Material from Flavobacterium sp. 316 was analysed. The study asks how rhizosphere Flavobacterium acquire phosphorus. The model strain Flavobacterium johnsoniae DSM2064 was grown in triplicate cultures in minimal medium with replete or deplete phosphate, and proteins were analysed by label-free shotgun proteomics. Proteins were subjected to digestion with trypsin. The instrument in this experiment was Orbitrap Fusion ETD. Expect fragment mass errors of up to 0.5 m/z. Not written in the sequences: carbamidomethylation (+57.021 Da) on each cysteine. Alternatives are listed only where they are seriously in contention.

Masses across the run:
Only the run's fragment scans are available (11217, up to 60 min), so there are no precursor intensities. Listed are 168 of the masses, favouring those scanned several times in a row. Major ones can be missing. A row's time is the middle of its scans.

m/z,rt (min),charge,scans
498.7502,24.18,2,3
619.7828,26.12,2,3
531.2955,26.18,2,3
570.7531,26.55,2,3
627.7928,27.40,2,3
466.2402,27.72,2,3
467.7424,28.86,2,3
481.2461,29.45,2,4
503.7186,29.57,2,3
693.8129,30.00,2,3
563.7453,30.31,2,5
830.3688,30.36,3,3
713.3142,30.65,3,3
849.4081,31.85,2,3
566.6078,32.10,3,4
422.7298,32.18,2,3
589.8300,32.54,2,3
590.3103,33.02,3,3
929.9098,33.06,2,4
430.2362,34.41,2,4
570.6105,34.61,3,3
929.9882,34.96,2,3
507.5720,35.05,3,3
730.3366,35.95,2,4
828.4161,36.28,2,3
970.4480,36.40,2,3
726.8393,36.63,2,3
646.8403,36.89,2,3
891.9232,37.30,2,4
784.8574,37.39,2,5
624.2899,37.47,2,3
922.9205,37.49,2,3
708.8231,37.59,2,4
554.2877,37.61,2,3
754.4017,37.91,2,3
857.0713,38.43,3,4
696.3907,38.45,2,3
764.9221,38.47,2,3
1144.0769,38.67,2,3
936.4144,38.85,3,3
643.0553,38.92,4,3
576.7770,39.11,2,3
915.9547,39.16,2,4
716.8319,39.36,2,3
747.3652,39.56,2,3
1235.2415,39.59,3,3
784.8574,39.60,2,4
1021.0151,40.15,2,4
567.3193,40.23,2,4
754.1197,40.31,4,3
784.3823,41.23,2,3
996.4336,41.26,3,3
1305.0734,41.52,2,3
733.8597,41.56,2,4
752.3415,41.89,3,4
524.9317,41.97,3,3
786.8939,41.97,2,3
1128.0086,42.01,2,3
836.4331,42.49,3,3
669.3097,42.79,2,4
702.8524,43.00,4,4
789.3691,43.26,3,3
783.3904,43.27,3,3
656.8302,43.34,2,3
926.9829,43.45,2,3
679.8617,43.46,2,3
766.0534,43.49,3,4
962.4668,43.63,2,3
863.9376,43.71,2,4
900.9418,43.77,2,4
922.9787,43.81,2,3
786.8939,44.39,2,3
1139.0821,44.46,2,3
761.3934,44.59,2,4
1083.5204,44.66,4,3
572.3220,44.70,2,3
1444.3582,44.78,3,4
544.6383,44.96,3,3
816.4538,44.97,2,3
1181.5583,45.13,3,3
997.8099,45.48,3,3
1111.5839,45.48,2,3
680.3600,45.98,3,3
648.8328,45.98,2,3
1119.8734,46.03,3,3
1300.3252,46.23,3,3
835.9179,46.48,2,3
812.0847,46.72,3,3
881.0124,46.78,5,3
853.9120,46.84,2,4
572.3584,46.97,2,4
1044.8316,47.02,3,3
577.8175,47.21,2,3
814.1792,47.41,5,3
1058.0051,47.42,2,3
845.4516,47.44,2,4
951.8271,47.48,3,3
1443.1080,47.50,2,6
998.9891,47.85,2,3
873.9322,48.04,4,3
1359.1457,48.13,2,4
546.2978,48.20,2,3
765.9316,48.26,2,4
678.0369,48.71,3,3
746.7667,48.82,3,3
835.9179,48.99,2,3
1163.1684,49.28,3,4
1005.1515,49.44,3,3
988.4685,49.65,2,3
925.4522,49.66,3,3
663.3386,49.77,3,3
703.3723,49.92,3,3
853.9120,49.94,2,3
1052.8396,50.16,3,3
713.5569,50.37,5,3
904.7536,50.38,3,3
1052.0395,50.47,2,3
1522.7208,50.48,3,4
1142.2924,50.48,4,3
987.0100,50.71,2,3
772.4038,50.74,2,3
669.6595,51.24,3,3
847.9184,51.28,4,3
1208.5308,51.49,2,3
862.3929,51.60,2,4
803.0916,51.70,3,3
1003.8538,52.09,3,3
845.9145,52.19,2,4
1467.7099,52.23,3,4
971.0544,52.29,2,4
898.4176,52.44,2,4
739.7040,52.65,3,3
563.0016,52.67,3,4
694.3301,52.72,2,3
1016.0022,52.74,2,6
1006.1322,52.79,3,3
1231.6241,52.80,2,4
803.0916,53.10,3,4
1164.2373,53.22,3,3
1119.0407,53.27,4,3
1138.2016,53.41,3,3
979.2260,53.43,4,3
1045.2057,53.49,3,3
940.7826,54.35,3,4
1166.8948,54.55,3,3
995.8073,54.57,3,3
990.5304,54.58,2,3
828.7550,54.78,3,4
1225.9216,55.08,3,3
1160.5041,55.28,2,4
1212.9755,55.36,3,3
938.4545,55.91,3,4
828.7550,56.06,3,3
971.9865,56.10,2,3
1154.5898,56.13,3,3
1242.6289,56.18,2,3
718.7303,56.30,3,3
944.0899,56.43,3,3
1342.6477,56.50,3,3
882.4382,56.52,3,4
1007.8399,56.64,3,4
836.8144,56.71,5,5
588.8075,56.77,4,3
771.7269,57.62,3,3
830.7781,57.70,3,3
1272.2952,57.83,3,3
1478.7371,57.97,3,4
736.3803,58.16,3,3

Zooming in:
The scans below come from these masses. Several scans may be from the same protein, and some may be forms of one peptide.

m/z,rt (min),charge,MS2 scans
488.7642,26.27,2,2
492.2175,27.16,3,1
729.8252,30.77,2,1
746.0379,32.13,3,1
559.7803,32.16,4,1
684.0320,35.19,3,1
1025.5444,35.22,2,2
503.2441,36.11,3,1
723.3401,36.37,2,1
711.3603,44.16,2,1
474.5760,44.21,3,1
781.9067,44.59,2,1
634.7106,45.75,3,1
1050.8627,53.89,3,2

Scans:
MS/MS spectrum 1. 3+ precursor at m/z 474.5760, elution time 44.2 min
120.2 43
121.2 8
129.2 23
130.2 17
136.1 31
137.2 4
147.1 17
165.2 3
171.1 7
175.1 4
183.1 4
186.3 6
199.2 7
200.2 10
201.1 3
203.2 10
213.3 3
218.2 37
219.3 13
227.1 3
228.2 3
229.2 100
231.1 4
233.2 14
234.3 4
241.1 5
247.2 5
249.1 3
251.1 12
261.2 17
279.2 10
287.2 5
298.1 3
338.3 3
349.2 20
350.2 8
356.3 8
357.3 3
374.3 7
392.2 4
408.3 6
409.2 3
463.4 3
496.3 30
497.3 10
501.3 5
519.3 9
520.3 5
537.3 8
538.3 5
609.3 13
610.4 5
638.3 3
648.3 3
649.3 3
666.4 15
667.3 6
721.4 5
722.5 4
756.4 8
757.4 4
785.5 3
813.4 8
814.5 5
Best match: unidentified

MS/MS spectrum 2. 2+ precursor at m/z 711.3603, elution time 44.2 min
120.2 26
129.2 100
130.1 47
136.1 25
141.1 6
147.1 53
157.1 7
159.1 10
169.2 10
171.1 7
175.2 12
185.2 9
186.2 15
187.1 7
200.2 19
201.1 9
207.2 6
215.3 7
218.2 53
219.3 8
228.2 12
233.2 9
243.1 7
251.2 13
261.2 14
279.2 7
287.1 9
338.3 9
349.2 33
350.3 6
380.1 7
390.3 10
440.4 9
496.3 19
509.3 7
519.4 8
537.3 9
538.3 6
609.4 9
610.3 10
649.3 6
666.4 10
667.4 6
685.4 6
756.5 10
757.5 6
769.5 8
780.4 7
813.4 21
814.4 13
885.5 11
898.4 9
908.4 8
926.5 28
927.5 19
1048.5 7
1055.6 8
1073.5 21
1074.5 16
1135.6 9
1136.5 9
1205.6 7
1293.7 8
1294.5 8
Best match: no peptide assigned

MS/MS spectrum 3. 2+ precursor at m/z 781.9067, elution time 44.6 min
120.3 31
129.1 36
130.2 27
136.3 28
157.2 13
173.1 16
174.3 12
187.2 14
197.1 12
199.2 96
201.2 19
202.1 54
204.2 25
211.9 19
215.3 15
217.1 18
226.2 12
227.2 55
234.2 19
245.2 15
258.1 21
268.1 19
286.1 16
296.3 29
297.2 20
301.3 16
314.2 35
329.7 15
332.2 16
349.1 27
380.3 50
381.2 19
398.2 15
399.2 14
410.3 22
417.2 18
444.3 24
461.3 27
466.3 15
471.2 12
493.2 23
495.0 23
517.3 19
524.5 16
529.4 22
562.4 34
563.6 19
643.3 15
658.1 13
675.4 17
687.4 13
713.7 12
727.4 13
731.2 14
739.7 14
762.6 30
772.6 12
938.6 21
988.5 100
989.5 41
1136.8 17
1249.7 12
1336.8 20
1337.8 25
Best match: no confident match

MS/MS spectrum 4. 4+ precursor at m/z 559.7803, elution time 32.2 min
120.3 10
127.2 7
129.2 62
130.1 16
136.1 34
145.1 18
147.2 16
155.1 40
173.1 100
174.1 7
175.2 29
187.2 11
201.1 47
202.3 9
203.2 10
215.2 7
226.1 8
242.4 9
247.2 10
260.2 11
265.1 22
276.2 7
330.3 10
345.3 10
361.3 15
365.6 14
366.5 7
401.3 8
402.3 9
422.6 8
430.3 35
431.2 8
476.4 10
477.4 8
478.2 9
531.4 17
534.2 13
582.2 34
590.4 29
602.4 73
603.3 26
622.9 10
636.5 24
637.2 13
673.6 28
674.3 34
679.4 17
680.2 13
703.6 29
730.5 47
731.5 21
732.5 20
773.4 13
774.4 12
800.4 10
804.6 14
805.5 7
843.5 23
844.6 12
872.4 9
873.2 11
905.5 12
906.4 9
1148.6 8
Best match: AEEYGSHDKTFQIKGDGVVR
Assignment confidence: confident
Source protein: Isocitrate dehydrogenase [NADP] (NU08_2401, A0A444VY19, Flavobacterium anhuiense)
Fragment ions:
- a2, 173.1
- y6, 602.4
- y7, 730.5
- b2, 201.1
- y4, 430.3
- y16³⁺, 582.2
- imm(Y), 136.1
- y12²⁺, 674.3
- y1, 175.2
- y6 13C, 603.3
- y8, 843.5
- y7 13C, 731.5
- y18³⁺, 679.4
- b6, 637.2
- y14³⁺, 534.2
- y8 13C, 844.6
- y3²⁺, 187.2
- y14²⁺, 800.4
- b3, 330.3
- y16²⁺ or b8-NH3, 872.4
- y8²⁺ or b11³⁺, 422.6
- y4 13C, 431.2

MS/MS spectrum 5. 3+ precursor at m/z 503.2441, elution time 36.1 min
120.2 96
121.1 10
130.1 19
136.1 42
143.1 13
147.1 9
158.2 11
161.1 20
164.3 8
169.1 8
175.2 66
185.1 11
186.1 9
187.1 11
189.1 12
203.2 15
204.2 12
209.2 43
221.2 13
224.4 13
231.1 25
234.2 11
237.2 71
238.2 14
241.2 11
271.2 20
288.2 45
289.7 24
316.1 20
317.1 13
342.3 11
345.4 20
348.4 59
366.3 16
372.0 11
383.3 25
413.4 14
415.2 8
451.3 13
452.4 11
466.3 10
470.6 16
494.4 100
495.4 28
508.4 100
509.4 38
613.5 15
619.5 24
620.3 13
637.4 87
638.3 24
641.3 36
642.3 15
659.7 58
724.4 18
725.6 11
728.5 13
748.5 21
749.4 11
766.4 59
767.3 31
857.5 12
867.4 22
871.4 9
Best match: HVEQFTEEGYLR
Assignment confidence: confident
Source protein: Isocitrate dehydrogenase [NADP] (NU08_2401, A0A444VY19, Flavobacterium anhuiense)
Fragment ions:
- b4, 494.4
- y4, 508.4
- imm(F), 120.2
- y5, 637.4
- b2, 237.2
- y1, 175.2
- y6, 766.4
- y2, 288.2
- a2, 209.2
- imm(Y), 136.1
- y4 13C, 509.4
- b5, 641.3
- y6 13C, 767.3
- b4 13C, 495.4
- y5 13C, 638.3
- y7, 867.4
- b6-H2O, 724.4
- b3, 366.3
- b5 13C, 642.3
- y3, 451.3
- y1-NH3, 158.2
- b6²⁺, 372.0
- a4, 466.3
- b7, 871.4

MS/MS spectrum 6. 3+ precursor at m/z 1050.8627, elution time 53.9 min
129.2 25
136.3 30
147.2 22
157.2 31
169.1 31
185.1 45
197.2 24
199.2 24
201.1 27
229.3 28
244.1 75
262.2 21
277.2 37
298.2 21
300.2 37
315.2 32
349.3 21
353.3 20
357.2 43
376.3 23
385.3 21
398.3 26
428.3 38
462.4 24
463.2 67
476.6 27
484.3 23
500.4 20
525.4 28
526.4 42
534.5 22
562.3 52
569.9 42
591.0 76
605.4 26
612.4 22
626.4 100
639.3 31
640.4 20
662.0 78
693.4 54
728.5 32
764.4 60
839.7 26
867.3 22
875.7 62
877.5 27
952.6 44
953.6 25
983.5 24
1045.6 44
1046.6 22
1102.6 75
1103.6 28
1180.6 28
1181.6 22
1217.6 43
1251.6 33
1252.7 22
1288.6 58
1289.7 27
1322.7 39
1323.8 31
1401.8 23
Best match: IAGRPEQAEVEAAIDQAIAN[Deamidated]GPALAMVNSDK
Assignment confidence: fairly confident
Source protein: Isocitrate dehydrogenase [NADP] (NU08_2401, A0A444VY19, Flavobacterium anhuiense)
Fragment ions:
- b12²⁺, 626.4
- b13²⁺, 662.0
- b11²⁺, 591.0
- y11, 1102.6
- y4, 463.2
- b17²⁺, 875.7
- y7, 764.4
- y13, 1288.6
- y6, 693.4
- y5, 562.3
- b2, 185.1
- y10, 1045.6
- b9, 952.6
- y12, 1217.6
- b10²⁺, 526.4
- b13, 1322.7
- b12, 1251.6
- a2, 157.2
- b13 13C, 1323.8
- b11, 1180.6
- y11 13C, 1103.6
- y13 13C, 1289.7
- y8, 877.5
- b16²⁺, 839.7
- b4, 398.3
- b9 13C, 953.6
- y1-H2O, 129.2
- y14, 1401.8
- b12 13C, 1252.7
- y10 13C, 1046.6
- y1, 147.2
- b11 13C, 1181.6
- y2, 262.2
- y3, 349.3

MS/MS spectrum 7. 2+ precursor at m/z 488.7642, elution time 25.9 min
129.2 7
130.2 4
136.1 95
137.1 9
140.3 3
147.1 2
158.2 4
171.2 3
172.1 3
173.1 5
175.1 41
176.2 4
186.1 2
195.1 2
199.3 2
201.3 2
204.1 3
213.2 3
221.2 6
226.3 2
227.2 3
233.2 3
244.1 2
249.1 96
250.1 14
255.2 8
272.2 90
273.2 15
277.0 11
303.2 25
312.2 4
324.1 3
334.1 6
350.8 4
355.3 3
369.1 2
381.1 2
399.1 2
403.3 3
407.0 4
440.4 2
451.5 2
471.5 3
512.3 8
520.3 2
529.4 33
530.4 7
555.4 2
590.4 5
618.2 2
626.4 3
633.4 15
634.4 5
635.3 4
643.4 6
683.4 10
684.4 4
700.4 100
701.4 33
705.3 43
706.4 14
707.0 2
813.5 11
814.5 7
Best match: YIGNPEKR
Assignment confidence: confident
Source protein: Putative auto-transporter adhesin head GIN domain-containing protein (BB050_03643, A0AAC9D344, Flavobacterium anhuiense)
Fragment ions:
- y6, 700.4
- a2, 249.1
- y1, 175.1
- y6 13C, 701.4
- y4, 529.4
- y2, 303.2
- b2, 277.0
- y7, 813.5
- y6-NH3, 683.4
- y4-NH3, 512.3
- y4 13C, 530.4
- y7 13C, 814.5
- y5, 643.4
- b3, 334.1
- y6-NH3 13C, 684.4
- y1-NH3, 158.2
- y5-NH3, 626.4

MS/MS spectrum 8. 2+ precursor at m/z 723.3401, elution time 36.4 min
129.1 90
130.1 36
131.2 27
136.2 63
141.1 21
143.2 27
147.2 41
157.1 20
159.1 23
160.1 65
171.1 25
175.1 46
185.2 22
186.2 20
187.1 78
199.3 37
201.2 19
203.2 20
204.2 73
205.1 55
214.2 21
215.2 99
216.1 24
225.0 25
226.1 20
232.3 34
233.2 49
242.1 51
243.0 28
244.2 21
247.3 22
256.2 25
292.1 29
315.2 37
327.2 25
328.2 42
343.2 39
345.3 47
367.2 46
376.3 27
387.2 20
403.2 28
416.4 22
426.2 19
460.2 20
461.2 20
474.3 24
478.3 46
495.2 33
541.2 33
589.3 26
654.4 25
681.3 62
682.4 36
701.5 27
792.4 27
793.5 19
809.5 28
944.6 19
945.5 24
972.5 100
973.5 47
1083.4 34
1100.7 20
Best match: MTLQYQGEQYGK
Assignment confidence: confident
Source protein: Uncharacterized protein (SAMN02927916_4549, A0ABY0M408, Flavobacterium anhuiense)
Fragment ions:
- y8, 972.5
- b2-H2O, 215.2
- y1-H2O, 129.1
- y2, 204.2
- imm(Y), 136.2
- y6, 681.3
- b2, 233.2
- y8 13C, 973.5
- y3, 367.2
- b3-H2O, 328.2
- y1, 147.2
- y6 13C, 682.4
- y4, 495.2
- y7, 809.5
- y7-NH3, 792.4
- b4, 474.3
- y9, 1100.7

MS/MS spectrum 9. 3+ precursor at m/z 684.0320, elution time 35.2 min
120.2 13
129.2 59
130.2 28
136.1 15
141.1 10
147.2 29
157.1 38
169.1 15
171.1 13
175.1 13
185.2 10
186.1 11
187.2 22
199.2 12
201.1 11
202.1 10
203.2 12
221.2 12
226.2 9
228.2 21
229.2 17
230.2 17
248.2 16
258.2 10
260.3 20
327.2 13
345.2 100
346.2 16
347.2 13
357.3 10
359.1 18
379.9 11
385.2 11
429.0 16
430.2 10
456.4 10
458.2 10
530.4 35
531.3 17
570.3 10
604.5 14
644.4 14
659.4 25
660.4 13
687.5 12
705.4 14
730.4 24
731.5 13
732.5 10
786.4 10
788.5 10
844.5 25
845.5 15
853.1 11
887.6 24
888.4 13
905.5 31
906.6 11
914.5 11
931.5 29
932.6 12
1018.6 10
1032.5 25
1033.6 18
Best match: not identified

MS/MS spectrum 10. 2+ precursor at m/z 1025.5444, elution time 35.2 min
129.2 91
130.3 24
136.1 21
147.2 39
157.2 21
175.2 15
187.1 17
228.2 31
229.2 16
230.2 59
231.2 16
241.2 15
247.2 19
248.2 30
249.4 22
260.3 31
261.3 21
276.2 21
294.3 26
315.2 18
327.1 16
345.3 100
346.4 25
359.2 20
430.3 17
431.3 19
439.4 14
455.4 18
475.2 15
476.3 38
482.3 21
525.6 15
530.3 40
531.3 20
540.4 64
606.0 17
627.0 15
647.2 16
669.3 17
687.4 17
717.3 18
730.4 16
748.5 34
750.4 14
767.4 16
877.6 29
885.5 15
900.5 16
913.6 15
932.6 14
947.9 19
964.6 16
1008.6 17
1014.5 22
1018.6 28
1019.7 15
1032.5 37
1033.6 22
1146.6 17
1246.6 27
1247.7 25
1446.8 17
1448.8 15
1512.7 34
Best match: unassigned

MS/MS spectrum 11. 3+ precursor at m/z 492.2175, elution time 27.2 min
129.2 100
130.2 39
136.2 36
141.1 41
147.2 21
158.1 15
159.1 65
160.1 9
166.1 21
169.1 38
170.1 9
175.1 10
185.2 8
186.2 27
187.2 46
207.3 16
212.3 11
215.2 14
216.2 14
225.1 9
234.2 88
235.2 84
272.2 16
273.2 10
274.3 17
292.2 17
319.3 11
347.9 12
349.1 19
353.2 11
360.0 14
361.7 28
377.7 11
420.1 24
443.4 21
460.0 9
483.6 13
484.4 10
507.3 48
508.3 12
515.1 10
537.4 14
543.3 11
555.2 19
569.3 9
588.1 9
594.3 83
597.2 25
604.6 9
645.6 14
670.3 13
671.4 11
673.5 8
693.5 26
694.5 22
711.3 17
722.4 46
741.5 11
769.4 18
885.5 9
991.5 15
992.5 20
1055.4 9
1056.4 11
Best match: ANPHSM[Oxidation]GAWSADSK
Assignment confidence: confident
Source protein: Isocitrate dehydrogenase [NADP] (NU08_2401, A0A444VY19, Flavobacterium anhuiense)
Fragment ions:
- y1-H2O, 129.2
- y2, 234.2
- imm(W), 159.1
- y5 or b5, 507.3
- b2-NH3, 169.1
- b2, 186.2
- y6 or y13-H2O²⁺, 693.5
- y11²⁺, 597.2
- y4 or b4, 420.1
- y1, 147.2
- y3, 349.1
- b7, 711.3
- a2, 158.1
- y12²⁺, 645.6
- y2-H2O, 216.2
- y3²⁺, 175.1
- y10 or b10, 1055.4

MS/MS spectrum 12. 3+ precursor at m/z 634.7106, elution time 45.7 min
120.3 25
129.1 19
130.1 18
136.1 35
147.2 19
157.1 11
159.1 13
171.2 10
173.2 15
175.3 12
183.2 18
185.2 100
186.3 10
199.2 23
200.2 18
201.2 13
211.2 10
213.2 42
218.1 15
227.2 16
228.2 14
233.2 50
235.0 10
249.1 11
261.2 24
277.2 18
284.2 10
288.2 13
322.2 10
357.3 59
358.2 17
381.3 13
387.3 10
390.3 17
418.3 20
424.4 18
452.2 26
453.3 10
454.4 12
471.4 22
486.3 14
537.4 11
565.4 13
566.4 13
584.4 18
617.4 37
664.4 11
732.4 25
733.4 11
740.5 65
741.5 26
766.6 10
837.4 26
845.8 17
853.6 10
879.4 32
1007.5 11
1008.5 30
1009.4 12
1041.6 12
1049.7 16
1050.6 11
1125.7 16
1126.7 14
Best match: IVTVNHISNALGVINPIK
Assignment confidence: confident
Source protein: Cysteine desulfurase (csd_1, A0AAC9D0S2, Flavobacterium anhuiense)
Fragment ions:
- a2, 185.2
- y7, 740.5
- y3, 357.3
- b2, 213.2
- y7 13C, 741.5
- y4, 471.4
- y1, 147.2
- y1-H2O, 129.1
- y5, 584.4
- y3 13C, 358.2
- y16²⁺, 845.8
- y11, 1125.7
- b10, 1049.7
- y11 13C, 1126.7
- b6, 664.4
- b10 13C, 1050.6
- y8, 853.6

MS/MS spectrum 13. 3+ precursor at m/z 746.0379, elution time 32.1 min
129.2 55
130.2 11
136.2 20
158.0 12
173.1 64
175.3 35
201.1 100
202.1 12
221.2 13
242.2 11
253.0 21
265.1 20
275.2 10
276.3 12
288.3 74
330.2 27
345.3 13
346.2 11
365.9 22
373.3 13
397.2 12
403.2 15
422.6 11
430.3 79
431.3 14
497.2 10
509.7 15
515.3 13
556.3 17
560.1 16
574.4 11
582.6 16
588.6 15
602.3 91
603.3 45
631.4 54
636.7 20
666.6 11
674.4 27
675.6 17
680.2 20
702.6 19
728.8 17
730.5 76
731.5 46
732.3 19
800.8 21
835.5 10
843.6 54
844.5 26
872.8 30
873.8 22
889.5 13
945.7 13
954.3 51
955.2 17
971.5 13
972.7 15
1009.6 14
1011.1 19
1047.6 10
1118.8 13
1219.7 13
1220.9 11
Same neutral mass as scan 4, in a different charge state and at about the same time. Recurring here: that scan's b3, y1, y4, y6, y7, y8, y12²⁺ and y14²⁺.
Best match: AEEYGSHDKTFQIKGDGVVR
Assignment confidence: confident
Source protein: Isocitrate dehydrogenase [NADP] (NU08_2401, A0A444VY19, Flavobacterium anhuiense)
Fragment ions:
- b2, 201.1
- y6, 602.3
- y4, 430.3
- y7, 730.5
- a2, 173.1
- y8, 843.6
- y17²⁺, 954.3
- y7 13C, 731.5
- y6 13C, 603.3
- y1, 175.3
- y16²⁺, 872.8
- b3, 330.2
- y12²⁺, 674.4
- y8 13C, 844.5
- y7²⁺, 365.9
- y14²⁺, 800.8
- imm(Y), 136.2
- y17³⁺, 636.7
- y10²⁺ or b10²⁺, 560.1
- y4 13C, 431.3
- y18-H2O²⁺, 1009.6
- y10, 1118.8
- y11, 1219.7
- b8, 889.5
- y9, 971.5
- y3, 373.3
- y11 13C, 1220.9
- y8²⁺ or b11³⁺, 422.6

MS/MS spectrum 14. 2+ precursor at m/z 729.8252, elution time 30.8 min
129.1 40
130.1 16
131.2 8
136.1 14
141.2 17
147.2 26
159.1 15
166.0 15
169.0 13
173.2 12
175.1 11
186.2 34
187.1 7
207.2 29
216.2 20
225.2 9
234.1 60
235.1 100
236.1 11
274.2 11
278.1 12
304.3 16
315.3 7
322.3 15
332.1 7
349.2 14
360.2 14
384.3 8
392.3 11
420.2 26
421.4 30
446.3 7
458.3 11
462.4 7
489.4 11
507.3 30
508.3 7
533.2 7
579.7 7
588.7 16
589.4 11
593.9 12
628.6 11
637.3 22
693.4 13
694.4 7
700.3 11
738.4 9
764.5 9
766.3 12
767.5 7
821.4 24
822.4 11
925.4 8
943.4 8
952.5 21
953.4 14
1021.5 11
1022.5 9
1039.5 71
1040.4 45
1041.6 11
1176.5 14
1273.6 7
Against scan 11, this peptide measures about 15.99 Da lighter. Shared peaks include scan 11's b2, y1, y2 and y3. Moved by the same mass, divided by the ion's charge: scan 11's y12²⁺ to 637.3.
Best match: ANPHSMGAWSADSK
Assignment confidence: confident
Source protein: Isocitrate dehydrogenase [NADP] (NU08_2401, A0A444VY19, Flavobacterium anhuiense)
Fragment ions:
- y10, 1039.5
- y2, 234.1
- y10 13C, 1040.4
- y1-H2O, 129.1
- b2, 186.2
- y5 or b5, 507.3
- y4 or b4, 420.2
- y1, 147.2
- y8, 821.4
- y12²⁺, 637.3
- y9 or b9, 952.5
- y2-H2O, 216.2
- imm(W), 159.1
- y3, 349.2
- y11, 1176.5
- b2-NH3, 169.0
- y6, 693.4
- b8, 766.3
- b10-H2O or y10-H2O, 1021.5
- y8 13C, 822.4
- a4, 392.3
- a8, 738.4
- y7, 764.5
- y12, 1273.6
- y11-H2O²⁺, 579.7
- y3-NH3, 332.1
- b8 13C, 767.5

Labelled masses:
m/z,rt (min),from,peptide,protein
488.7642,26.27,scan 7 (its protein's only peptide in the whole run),YIGNPEKR,Putative auto-transporter adhesin head GIN domain-containing protein (A0AAC9D344) (rests on one peptide)
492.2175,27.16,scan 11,ANPHSM[Oxidation]GAWSADSK,Isocitrate dehydrogenase [NADP] (A0A444VY19)
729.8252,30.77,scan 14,ANPHSMGAWSADSK,Isocitrate dehydrogenase [NADP] (A0A444VY19)
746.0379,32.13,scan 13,AEEYGSHDKTFQIKGDGVVR,Isocitrate dehydrogenase [NADP] (A0A444VY19)
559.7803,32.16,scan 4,AEEYGSHDKTFQIKGDGVVR,Isocitrate dehydrogenase [NADP] (A0A444VY19)
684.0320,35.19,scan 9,not assigned,-
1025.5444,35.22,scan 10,not assigned,-
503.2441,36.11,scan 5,HVEQFTEEGYLR,Isocitrate dehydrogenase [NADP] (A0A444VY19)
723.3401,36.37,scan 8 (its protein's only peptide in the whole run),MTLQYQGEQYGK,Uncharacterized protein (A0ABY0M408) (rests on one peptide)
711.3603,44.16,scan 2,not assigned,-
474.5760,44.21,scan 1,not assigned,-
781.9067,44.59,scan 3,not assigned,-
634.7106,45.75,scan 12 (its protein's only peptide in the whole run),IVTVNHISNALGVINPIK,Cysteine desulfurase (A0AAC9D0S2) (rests on one peptide)
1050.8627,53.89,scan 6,IAGRPEQAEVEAAIDQAIAN[Deamidated]GPALAMVNSDK,Isocitrate dehydrogenase [NADP] (A0A444VY19)

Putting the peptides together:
- Scans 4, 5, 6, 11, 13 and 14: 4 peptides of Isocitrate dehydrogenase [NADP] (NU08_2401, A0A444VY19, Flavobacterium anhuiense). These scans cover residues 157-170, 304-334, 415-434 and 587-598 of its 739 residues.